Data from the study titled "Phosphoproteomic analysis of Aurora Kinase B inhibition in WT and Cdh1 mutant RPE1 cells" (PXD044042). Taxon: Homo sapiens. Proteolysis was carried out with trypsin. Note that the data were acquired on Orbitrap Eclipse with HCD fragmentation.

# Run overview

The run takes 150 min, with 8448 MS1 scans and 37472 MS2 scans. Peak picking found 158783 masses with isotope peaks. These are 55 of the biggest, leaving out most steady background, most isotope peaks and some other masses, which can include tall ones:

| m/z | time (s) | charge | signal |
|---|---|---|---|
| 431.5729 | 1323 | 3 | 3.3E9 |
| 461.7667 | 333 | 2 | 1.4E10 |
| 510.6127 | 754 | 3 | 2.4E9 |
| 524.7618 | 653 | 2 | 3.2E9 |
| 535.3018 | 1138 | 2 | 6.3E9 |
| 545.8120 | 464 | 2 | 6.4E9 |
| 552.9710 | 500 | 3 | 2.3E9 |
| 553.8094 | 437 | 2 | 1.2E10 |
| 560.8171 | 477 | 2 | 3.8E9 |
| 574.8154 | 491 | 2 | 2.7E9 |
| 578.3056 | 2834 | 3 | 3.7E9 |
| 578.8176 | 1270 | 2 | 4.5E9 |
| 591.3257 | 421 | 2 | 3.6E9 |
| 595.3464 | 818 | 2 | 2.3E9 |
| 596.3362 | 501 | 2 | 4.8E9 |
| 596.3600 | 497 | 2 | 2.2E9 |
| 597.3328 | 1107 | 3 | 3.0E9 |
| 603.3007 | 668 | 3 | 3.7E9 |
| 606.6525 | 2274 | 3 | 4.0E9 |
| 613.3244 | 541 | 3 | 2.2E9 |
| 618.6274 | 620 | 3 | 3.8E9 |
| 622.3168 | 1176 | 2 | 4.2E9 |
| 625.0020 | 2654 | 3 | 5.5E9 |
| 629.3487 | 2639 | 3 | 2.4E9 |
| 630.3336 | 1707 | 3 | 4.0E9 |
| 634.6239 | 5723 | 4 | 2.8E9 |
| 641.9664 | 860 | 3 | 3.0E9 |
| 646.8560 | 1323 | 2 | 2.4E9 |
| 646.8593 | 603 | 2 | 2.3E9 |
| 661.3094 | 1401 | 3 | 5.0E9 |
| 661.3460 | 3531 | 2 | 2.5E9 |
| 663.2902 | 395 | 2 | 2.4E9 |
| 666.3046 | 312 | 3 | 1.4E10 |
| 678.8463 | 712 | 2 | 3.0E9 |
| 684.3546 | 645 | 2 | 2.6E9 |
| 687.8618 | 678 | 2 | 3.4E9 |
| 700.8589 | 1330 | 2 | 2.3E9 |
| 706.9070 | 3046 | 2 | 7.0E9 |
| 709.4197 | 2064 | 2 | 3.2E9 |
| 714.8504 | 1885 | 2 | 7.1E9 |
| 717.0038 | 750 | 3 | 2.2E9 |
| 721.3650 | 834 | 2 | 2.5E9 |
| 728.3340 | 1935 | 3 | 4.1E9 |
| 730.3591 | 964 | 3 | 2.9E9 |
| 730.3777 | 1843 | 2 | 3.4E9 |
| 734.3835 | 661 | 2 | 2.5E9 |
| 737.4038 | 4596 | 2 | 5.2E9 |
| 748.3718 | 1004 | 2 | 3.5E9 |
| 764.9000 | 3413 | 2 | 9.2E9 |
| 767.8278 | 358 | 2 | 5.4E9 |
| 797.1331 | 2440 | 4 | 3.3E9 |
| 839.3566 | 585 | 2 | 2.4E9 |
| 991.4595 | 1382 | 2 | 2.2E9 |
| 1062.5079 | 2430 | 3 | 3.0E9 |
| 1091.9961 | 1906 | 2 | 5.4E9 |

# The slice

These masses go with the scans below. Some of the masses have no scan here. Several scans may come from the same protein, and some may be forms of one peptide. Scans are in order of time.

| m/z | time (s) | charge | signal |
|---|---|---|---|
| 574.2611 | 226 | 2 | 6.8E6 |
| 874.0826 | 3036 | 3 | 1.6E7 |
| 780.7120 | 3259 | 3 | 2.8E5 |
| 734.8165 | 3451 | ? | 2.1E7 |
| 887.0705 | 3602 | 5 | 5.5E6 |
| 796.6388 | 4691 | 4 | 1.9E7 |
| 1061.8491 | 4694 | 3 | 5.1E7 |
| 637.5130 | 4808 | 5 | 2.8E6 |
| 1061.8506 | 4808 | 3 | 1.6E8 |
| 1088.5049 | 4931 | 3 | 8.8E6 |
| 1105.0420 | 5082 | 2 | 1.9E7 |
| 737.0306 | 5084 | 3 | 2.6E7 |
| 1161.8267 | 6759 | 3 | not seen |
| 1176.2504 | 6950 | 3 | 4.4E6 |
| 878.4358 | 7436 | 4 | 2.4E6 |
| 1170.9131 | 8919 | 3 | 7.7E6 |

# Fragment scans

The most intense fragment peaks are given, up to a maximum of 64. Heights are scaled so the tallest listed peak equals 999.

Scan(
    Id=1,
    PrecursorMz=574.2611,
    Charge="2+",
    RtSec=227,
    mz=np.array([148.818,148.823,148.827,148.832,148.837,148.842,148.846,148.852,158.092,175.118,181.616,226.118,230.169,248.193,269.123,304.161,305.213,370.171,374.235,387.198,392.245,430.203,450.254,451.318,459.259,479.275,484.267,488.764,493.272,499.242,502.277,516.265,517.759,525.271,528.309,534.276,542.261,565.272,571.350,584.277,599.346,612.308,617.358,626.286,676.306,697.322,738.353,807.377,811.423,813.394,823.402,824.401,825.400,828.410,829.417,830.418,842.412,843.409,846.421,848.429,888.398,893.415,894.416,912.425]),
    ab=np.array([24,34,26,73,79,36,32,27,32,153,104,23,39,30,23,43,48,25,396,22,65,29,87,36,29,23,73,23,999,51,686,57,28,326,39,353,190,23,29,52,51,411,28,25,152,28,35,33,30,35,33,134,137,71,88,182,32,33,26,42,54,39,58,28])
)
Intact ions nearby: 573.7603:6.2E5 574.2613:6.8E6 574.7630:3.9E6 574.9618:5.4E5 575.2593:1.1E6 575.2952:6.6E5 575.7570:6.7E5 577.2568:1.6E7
ID: (+304.21)-S(+79.97)PGAM(+15.99)ER
Estimated confidence: 90%
Identified fragments: 175.118 [y1] | 304.161 [y2] | 676.306 [y6] | 626.286 [b3] | 697.322 [b4] | 158.092 [y1-17] | 387.198 [y3-64] | 612.308 [y6-64] | 528.309 [b3-98] | 599.346 [b4-98] | 525.271 [prec-98(2+)] | 542.261 [prec-64(2+)] | 305.213 [cleaved tag]

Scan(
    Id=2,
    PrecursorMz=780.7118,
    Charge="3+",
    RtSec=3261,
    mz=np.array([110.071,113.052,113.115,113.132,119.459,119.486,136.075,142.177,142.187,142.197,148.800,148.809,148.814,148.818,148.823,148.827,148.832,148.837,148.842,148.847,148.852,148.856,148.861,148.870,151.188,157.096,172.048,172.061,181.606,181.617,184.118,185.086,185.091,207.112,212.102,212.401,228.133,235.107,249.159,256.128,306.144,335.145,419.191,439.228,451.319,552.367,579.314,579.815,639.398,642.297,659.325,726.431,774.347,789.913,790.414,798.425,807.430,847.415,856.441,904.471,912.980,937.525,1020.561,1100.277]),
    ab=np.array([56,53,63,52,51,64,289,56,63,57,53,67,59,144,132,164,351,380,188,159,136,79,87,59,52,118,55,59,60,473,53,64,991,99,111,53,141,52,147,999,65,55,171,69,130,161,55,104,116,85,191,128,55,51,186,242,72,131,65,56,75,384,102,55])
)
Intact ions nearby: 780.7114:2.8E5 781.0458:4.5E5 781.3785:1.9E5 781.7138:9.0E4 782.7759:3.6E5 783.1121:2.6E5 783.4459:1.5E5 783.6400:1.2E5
ID: (+42.01)-AAAYLDPNLNHT(+79.97)PNSSTK(+304.21)
Estimated confidence: 99%
Identified fragments: 451.319 [y1] | 552.367 [y2] | 639.398 [y3] | 726.431 [y4] | 937.525 [y6] | 847.415 [y12(2+)] | 185.091 [b2] | 256.128 [b3] | 419.191 [b4] | 1020.561 [y7-98] | 579.314 [y8-98(2+)] | 798.425 [y12-98(2+)] | 157.096 [a2] | 228.133 [a3] | 207.112 [internal AY-28] | 212.102 [internal PN] | 235.107 [internal AY] | 306.144 [internal AAY] | 439.228 [internal PNLN] | 110.071 [immonium H] | 136.075 [immonium Y]

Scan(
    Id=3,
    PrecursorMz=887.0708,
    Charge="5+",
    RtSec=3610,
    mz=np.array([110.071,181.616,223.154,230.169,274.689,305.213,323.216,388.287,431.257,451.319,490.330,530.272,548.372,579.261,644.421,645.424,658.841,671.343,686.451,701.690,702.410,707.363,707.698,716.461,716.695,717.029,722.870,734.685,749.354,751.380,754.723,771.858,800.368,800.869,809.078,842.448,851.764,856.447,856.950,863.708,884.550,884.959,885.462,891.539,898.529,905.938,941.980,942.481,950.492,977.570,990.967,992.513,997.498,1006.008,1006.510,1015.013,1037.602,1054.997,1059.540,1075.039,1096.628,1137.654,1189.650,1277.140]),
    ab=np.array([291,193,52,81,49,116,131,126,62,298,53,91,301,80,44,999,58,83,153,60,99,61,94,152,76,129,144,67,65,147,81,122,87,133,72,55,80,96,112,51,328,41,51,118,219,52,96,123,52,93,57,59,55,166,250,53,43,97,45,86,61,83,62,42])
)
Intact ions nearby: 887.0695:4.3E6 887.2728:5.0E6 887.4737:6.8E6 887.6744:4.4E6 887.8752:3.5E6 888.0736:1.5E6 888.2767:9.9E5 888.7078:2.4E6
ID: (+304.21)-GS(+79.97)IDREDGSLQGPIGNQHIYQPVGK(+304.21)PDPAAPPK(+304.21)
Estimated confidence: 99%
Identified fragments: 451.319 [y1] | 548.372 [y2] | 274.689 [y2(2+)] | 645.424 [y3] | 323.216 [y3(2+)] | 716.461 [y4] | 884.550 [y6] | 1096.628 [y8] | 891.539 [y12(2+)] | 579.261 [b7(2+)] | 771.858 [b11(2+)] | 800.368 [b12(2+)] | 990.967 [b16(2+)] | 1054.997 [b17(2+)] | 749.354 [b18(3+)] | 431.257 [b2-98] | 1059.540 [b7-98] | 530.272 [b7-98(2+)] | 658.841 [b10-98(2+)] | 722.870 [b11-98(2+)] | 751.380 [b12-98(2+)] | 856.447 [b14-98(2+)] | 884.959 [b15-98(2+)] | 941.980 [b16-98(2+)] | 1006.008 [b17-98(2+)] | 490.330 [internal GK(+304.21)] | 686.451 [internal PVGK(+304.21)] | 702.410 [internal GK(+304.21)PD] | 898.529 [internal PVGK(+304.21)PD] | 110.071 [immonium H] | 305.213 [cleaved tag] | 800.869 [b12(2+) iso1] | 856.950 [b14-98(2+) iso1] | 885.462 [b15-98(2+) iso1] | 942.481 [b16-98(2+) iso1] | 1006.510 [b17-98(2+) iso1]

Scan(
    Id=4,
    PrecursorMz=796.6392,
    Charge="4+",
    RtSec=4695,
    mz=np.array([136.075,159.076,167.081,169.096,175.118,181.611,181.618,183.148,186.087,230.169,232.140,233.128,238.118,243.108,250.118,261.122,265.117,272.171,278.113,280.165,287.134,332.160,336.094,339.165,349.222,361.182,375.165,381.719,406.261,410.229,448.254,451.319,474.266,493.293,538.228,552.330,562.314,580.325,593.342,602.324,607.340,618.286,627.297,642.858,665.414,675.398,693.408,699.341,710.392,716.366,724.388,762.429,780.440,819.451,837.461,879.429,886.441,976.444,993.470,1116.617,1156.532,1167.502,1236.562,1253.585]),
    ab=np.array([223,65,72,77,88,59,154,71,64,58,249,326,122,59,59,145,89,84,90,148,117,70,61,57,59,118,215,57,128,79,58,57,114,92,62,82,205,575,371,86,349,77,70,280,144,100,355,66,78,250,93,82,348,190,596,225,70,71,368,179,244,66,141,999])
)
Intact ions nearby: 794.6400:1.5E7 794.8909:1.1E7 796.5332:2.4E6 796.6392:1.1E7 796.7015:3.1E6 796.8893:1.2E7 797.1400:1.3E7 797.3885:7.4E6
ID: (+304.21)-TSSISGPLS(+79.97)PAYTGQVPYNYNQLEGR
Estimated confidence: 98%
Identified fragments: 175.118 [y1] | 232.140 [y2] | 361.182 [y3] | 474.266 [y4] | 602.324 [y5] | 716.366 [y6] | 879.429 [y7] | 993.470 [y8] | 1156.532 [y9] | 1253.585 [y10] | 627.297 [y10(2+)] | 406.261 [b1] | 493.293 [b2] | 580.325 [b3] | 693.408 [b4] | 780.440 [b5] | 837.461 [b6] | 699.341 [y6-17] | 976.444 [y8-17] | 1236.562 [y10-17] | 618.286 [y10-18(2+)] | 562.314 [b3-18] | 675.398 [b4-18] | 762.429 [b5-18] | 819.451 [b6-18] | 1116.617 [b9-98] | 552.330 [a3] | 665.414 [a4] | 159.076 [internal TG] | 169.096 [internal PA] | 186.087 [internal GQ] | 233.128 [internal PY-28] | 243.108 [internal NQ] | 250.118 [internal YN-28] | 261.122 [internal PY] | 265.117 [internal YT] | 278.113 [internal YN] | 287.134 [internal TGQ] | 332.160 [internal PAY] | 336.094 [internal S(+79.97)PA] | 375.165 [internal PYN] | 538.228 [internal PYNY] | 136.075 [immonium Y]

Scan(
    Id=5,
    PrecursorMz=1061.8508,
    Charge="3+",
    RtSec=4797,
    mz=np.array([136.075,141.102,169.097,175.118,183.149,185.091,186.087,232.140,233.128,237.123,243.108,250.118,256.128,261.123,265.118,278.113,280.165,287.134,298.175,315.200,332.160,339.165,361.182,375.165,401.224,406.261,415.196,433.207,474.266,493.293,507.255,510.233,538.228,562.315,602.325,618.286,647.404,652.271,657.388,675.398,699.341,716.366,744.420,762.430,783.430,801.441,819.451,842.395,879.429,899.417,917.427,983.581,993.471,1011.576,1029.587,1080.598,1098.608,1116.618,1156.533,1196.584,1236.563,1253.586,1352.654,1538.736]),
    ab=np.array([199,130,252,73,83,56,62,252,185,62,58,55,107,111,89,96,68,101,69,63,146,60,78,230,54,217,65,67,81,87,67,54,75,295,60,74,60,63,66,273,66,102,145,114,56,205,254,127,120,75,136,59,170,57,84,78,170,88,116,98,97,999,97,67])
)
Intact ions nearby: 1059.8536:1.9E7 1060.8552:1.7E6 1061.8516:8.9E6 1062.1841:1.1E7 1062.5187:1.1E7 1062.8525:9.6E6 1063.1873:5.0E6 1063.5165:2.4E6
Same neutral mass as scan 4, at another charge, but 2 min later. A modification may sit on another residue here, which would move the fragments between the two sites. The peaks in common include that scan's y3, y4, y5, y6, y7, y8, y9 and y10.
ID: (+304.21)-TSS(+79.97)ISGPLSPAYTGQVPYNYNQLEGR
Estimated confidence: 95%
Identified fragments: 175.118 [y1] | 232.140 [y2] | 361.182 [y3] | 474.266 [y4] | 602.325 [y5] | 716.366 [y6] | 879.429 [y7] | 993.471 [y8] | 1156.533 [y9] | 1253.586 [y10] | 1352.654 [y11] | 406.261 [b1] | 493.293 [b2] | 917.427 [b6] | 699.341 [y6-17] | 1236.563 [y10-17] | 618.286 [y10-18(2+)] | 562.315 [b3-98] | 675.398 [b4-98] | 762.430 [b5-98] | 842.395 [b5-18] | 819.451 [b6-98] | 899.417 [b6-18] | 1029.587 [b8-98] | 1116.618 [b9-98] | 1196.584 [b9-18] | 141.102 [internal PA-28] | 169.097 [internal PA] | 185.091 [internal SP] | 186.087 [internal GQ] | 233.128 [internal PY-28] | 237.123 [internal YT-28] | 243.108 [internal NQ] | 250.118 [internal YN-28] | 256.128 [internal SPA] | 261.123 [internal PY] | 265.118 [internal YT] | 278.113 [internal YN] | 280.165 [internal PLS-18] | 287.134 [internal TGQ] | 298.175 [internal PLS] | 332.160 [internal PAY] | 375.165 [internal PYN] | 433.207 [internal PAYT] | 538.228 [internal PYNY] | 652.271 [internal PYNYN] | 136.075 [immonium Y]

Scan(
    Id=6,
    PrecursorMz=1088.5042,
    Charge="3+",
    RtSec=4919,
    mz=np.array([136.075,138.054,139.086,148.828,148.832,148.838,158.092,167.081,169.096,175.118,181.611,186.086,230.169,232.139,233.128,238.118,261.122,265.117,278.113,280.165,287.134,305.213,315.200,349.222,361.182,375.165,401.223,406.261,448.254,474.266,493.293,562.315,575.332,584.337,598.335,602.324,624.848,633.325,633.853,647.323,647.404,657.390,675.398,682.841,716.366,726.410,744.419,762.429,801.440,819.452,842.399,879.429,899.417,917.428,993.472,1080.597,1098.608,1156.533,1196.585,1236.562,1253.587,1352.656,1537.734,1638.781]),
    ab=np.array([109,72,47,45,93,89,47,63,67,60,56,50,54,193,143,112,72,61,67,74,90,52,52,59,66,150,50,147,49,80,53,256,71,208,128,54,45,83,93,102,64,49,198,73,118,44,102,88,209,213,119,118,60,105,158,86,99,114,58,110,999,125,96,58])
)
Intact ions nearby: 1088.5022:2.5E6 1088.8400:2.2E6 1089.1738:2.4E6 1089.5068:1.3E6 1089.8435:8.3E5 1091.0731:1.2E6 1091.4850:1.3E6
Compared with scan 5, this peptide measures about 79.96 Da heavier. Recurring here: that scan's y4, y5, y6, y7, y8, y9, y10 and y11.
ID: (+304.21)-TSS(+79.97)ISGPLS(+79.97)PAYTGQVPYNYNQLEGR
Estimated confidence: 90%
Identified fragments: 175.118 [y1] | 232.139 [y2] | 361.182 [y3] | 474.266 [y4] | 602.324 [y5] | 716.366 [y6] | 879.429 [y7] | 993.472 [y8] | 1156.533 [y9] | 1253.587 [y10] | 1352.656 [y11] | 1537.734 [y13] | 1638.781 [y14] | 406.261 [b1] | 493.293 [b2] | 917.428 [b6] | 158.092 [y1-17] | 1236.562 [y10-17] | 562.315 [b3-98] | 675.398 [b4-98] | 762.429 [b5-98] | 842.399 [b5-18] | 819.452 [b6-98] | 899.417 [b6-18] | 1196.585 [b9-98] | 169.096 [internal PA] | 186.086 [internal GQ] | 233.128 [internal PY-28] | 261.122 [internal PY] | 265.117 [internal YT] | 278.113 [internal YN] | 287.134 [internal TGQ] | 375.165 [internal PYN] | 136.075 [immonium Y] | 305.213 [cleaved tag]

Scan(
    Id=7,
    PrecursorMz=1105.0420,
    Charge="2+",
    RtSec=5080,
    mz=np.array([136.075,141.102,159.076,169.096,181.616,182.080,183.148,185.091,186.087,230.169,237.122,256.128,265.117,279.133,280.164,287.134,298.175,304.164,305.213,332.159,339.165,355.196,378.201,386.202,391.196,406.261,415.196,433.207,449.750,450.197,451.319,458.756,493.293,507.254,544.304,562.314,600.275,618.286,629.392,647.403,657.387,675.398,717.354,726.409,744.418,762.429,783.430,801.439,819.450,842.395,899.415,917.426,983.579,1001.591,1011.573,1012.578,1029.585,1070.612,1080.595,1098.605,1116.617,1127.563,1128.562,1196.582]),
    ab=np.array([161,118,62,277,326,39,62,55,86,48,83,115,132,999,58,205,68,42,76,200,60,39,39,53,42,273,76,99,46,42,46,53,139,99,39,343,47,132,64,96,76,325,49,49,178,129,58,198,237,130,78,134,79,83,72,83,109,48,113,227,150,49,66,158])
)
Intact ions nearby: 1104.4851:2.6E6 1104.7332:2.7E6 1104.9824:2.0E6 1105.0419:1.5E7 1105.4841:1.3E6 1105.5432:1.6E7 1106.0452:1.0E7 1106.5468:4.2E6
Against scan 4, this peptide measures about 974.46 Da lighter. Shared peaks include that scan's b1 and b2. Moved by the same mass: scan 4's y10 to 279.133 (y2 here).
ID: (+304.21)-TSS(+79.97)ISGPLSPAYTGQVPY
Estimated confidence: 95%
Identified fragments: 182.080 [y1] | 279.133 [y2] | 378.201 [y3] | 406.261 [b1] | 493.293 [b2] | 917.426 [b6] | 1127.563 [b8] | 562.314 [b3-98] | 675.398 [b4-98] | 762.429 [b5-98] | 842.395 [b5-18] | 819.450 [b6-98] | 899.415 [b6-18] | 1029.585 [b8-98] | 1116.617 [b9-98] | 1196.582 [b9-18] | 141.102 [internal PA-28] | 159.076 [internal TG] | 169.096 [internal PA] | 185.091 [internal SP] | 186.087 [internal GQ] | 237.122 [internal YT-28] | 256.128 [internal SPA] | 265.117 [internal YT] | 280.164 [internal PLS-18] | 287.134 [internal TGQ] | 298.175 [internal PLS] | 332.159 [internal PAY] | 355.196 [internal ISGP] | 386.202 [internal TGQV] | 433.207 [internal PAYT] | 450.197 [internal YTGQ] | 618.286 [internal PAYTGQ] | 136.075 [immonium Y] | 305.213 [cleaved tag] | 1128.562 [b8 iso1]

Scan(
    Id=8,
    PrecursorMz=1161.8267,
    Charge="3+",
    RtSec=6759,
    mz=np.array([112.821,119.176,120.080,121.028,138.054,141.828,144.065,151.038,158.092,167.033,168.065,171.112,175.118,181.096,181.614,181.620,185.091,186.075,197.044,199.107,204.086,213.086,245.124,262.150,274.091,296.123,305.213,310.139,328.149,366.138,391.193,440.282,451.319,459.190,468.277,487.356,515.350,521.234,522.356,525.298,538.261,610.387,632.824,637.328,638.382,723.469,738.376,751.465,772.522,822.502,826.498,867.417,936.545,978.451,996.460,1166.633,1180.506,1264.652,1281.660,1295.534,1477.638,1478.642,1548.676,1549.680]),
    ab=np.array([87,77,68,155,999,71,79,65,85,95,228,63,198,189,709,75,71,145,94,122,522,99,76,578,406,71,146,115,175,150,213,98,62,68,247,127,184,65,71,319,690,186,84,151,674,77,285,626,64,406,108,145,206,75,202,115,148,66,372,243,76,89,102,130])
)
ID: (+304.21)-YGLLANTEDPTEMAS(+79.97)LDS(+79.97)DEETVFESR
Estimated confidence: 75%
Lower-ranked matches: (+304.21)-YGLLANTEDPT(+79.97)EMASLDS(+79.97)DEETVFESR, 25%
The fragments leave the site open.
Identified fragments for the leading candidate: 175.118 [y1] | 262.150 [y2] | 391.193 [y3] | 538.261 [y4] | 637.328 [y5] | 738.376 [y6] | 867.417 [y7] | 996.460 [y8] | 468.277 [b1] | 525.298 [b2] | 638.382 [b3] | 751.465 [b4] | 822.502 [b5] | 936.545 [b6] | 1166.633 [b8] | 1281.660 [b9] | 158.092 [y1-17] | 245.124 [y2-17] | 521.234 [y4-17] | 978.451 [y8-18] | 1180.506 [y10-98] | 1295.534 [y11-98] | 440.282 [a1] | 610.387 [a3] | 723.469 [a4] | 171.112 [internal GL] | 181.096 [internal PT-18] | 185.091 [internal DP-28] | 199.107 [internal PT] | 213.086 [internal DP] | 310.139 [internal PTE-18] | 328.149 [internal PTE] | 459.190 [internal PTEM] | 120.080 [immonium F] | 305.213 [cleaved tag]

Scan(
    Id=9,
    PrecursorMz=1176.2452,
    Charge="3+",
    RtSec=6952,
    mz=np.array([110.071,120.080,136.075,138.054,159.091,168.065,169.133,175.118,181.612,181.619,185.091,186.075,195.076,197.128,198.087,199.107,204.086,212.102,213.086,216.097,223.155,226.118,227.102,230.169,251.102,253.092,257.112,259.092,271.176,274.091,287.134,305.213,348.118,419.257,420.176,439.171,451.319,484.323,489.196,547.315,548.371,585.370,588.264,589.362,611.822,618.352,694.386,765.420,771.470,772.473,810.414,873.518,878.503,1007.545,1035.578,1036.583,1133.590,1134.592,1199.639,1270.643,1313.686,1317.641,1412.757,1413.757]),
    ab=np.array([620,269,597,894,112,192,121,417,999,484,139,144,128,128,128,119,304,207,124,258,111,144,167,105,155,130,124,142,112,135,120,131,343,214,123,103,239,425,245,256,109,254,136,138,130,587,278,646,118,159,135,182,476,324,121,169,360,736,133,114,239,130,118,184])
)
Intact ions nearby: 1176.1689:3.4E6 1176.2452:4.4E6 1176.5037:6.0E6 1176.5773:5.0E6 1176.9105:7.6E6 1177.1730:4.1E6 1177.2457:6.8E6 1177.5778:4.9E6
ID: (+304.21)-NQAFIEMNTEEAANTM(+15.99)VNYYTSVTPVLR
Estimated confidence: 45%
Lower-ranked matches: (+304.21)-NQAFIEM(+15.99)NTEEAANTMVNYYTSVTPVLR, 45%
The fragments leave the site open.
Identified fragments for the leading candidate: 175.118 [y1] | 484.323 [y4] | 585.370 [y5] | 771.470 [y7] | 1035.578 [y9] | 419.257 [b1] | 547.315 [b2] | 618.352 [b3] | 765.420 [b4] | 878.503 [b5] | 1007.545 [b6] | 271.176 [y2-17] | 287.134 [internal ANT] | 120.080 [immonium F] | 136.075 [immonium Y] | 305.213 [cleaved tag]

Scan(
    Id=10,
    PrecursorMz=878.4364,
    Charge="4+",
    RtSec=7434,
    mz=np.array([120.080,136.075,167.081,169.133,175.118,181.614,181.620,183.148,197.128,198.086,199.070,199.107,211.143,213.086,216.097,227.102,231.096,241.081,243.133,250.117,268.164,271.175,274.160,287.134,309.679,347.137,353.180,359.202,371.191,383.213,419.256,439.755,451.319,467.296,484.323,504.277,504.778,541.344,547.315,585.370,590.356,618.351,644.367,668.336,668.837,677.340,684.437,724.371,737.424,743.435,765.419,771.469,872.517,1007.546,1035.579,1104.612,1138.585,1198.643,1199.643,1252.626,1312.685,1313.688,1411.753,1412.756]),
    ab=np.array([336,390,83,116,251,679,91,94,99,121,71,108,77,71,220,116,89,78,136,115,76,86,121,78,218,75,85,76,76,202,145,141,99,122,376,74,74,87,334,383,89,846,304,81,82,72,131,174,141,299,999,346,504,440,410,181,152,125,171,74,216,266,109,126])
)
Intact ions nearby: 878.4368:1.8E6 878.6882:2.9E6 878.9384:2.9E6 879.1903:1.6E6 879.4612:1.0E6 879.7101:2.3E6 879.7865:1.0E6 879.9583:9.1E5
ID: (+304.21)-NQAFIEMNTEEAANTMVNYYTSVTPVLR
Estimated confidence: 99%
Identified fragments: 175.118 [y1] | 484.323 [y4] | 585.370 [y5] | 684.437 [y6] | 771.469 [y7] | 872.517 [y8] | 1035.579 [y9] | 1198.643 [y10] | 1312.685 [y11] | 1411.753 [y12] | 419.256 [b1] | 547.315 [b2] | 618.351 [b3] | 765.419 [b4] | 1007.546 [b6] | 1138.585 [b7] | 1252.626 [b8] | 271.175 [y2-17] | 467.296 [y4-17] | 590.356 [a3] | 737.424 [a4] | 169.133 [internal PV-28] | 197.128 [internal PV] | 198.086 [internal NT-18] | 199.107 [internal TP] | 213.086 [internal TE-18] | 216.097 [internal NT] | 231.096 [internal TE] | 243.133 [internal IE] | 287.134 [internal ANT] | 347.137 [internal MNT] | 120.080 [immonium F] | 136.075 [immonium Y] | 1199.643 [y10 iso1] | 1313.688 [y11 iso1] | 1412.756 [y12 iso1]

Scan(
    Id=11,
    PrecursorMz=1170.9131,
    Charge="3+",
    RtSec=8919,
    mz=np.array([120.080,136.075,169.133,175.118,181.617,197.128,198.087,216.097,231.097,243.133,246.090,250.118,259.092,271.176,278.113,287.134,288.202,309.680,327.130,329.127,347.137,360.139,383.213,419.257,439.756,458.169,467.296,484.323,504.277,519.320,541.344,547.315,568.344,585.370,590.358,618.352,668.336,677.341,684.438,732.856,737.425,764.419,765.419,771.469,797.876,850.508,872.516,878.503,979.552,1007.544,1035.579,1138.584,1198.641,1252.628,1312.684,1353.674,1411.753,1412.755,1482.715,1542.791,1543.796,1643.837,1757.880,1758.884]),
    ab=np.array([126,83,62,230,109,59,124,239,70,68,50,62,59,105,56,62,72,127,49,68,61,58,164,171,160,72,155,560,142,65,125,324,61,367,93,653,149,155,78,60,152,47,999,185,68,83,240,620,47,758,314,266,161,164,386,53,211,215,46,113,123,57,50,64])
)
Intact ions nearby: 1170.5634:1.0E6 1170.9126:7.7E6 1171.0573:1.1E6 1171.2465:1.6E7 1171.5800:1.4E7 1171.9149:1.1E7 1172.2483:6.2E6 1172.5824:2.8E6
The same neutral mass as scan 10, in a different charge state, but 25 min later. Shared peaks include that scan's y5, y6, y7, y8, y9, y10, y11 and y12.
ID: (+304.21)-NQAFIEMNTEEAANTMVNYYTSVTPVLR
Estimated confidence: 99%
Identified fragments: 175.118 [y1] | 288.202 [y2] | 484.323 [y4] | 585.370 [y5] | 684.438 [y6] | 771.469 [y7] | 872.516 [y8] | 1035.579 [y9] | 1198.641 [y10] | 1312.684 [y11] | 1411.753 [y12] | 1542.791 [y13] | 1643.837 [y14] | 1757.880 [y15] | 419.257 [b1] | 547.315 [b2] | 618.352 [b3] | 765.419 [b4] | 878.503 [b5] | 1007.544 [b6] | 1138.584 [b7] | 1252.628 [b8] | 1353.674 [b9] | 1482.715 [b10] | 271.176 [y2-17] | 467.296 [y4-17] | 568.344 [y5-17] | 519.320 [a2] | 590.358 [a3] | 737.425 [a4] | 850.508 [a5] | 979.552 [a6] | 169.133 [internal PV-28] | 197.128 [internal PV] | 198.087 [internal NT-18] | 216.097 [internal NT] | 231.097 [internal TE] | 243.133 [internal IE] | 246.090 [internal MN] | 250.118 [internal NY-28] | 259.092 [internal EE] | 278.113 [internal NY] | 287.134 [internal ANT] | 327.130 [internal YY] | 329.127 [internal MNT-18] | 347.137 [internal MNT] | 360.139 [internal TEE] | 120.080 [immonium F] | 136.075 [immonium Y] | 1412.755 [y12 iso1] | 1543.796 [y13 iso1] | 1758.884 [y15 iso1]

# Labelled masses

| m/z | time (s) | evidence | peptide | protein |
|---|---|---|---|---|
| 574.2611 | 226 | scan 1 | (+304.21)-S(+79.97)PGAM(+15.99)ER | PTK2 |
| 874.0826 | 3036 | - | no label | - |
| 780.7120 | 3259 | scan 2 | (+42.01)-AAAYLDPNLNHT(+79.97)PNSSTK(+304.21) | PTK2 |
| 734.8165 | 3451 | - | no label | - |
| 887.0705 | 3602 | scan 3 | (+304.21)-GS(+79.97)IDREDGSLQGPIGNQHIYQPVGK(+304.21)PDPAAPPK(+304.21) | PTK2 |
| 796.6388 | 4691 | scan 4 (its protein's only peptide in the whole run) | (+304.21)-TSSISGPLS(+79.97)PAYTGQVPYNYNQLEGR | SPTBN1 (rests on one peptide) |
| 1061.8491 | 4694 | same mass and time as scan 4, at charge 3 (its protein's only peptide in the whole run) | (+304.21)-TSSISGPLS(+79.97)PAYTGQVPYNYNQLEGR | SPTBN1 (rests on one peptide) |
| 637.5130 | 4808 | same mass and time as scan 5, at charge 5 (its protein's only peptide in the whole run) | (+304.21)-TSS(+79.97)ISGPLSPAYTGQVPYNYNQLEGR | SPTBN1 (rests on one peptide) |
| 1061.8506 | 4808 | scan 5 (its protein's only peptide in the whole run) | (+304.21)-TSS(+79.97)ISGPLSPAYTGQVPYNYNQLEGR | SPTBN1 (rests on one peptide) |
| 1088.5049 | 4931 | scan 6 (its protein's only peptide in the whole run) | (+304.21)-TSS(+79.97)ISGPLS(+79.97)PAYTGQVPYNYNQLEGR | SPTBN1 (rests on one peptide) |
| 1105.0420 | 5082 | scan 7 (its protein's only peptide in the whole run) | (+304.21)-TSS(+79.97)ISGPLSPAYTGQVPY | SPTBN1 (rests on one peptide) |
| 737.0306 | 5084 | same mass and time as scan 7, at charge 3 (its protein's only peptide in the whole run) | (+304.21)-TSS(+79.97)ISGPLSPAYTGQVPY | SPTBN1 (rests on one peptide) |
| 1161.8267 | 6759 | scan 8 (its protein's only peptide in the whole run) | (+304.21)-YGLLANTEDPTEMAS(+79.97)LDS(+79.97)DEETVFESR (site uncertain) | FAM174C (rests on one peptide) |
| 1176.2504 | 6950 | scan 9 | (+304.21)-NQAFIEMNTEEAANTM(+15.99)VNYYTSVTPVLR (site uncertain) | PTBP1 |
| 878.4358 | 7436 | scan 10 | (+304.21)-NQAFIEMNTEEAANTMVNYYTSVTPVLR | PTBP1 |
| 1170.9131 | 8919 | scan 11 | (+304.21)-NQAFIEMNTEEAANTMVNYYTSVTPVLR | PTBP1 |

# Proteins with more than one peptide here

- Scans 1, 2 and 3: 3 peptides of Focal adhesion kinase 1 (PTK2, Q05397). These scans cover residues 2-19, 29-35 and 842-874 of its 1052 residues.
- Scans 4, 5, 6 and 7: 2 peptides of Isoform 2 of Spectrin beta chain, non-erythrocytic 1 (SPTBN1, Q01082-3). These scans cover residues 6-31 of its 2155 residues.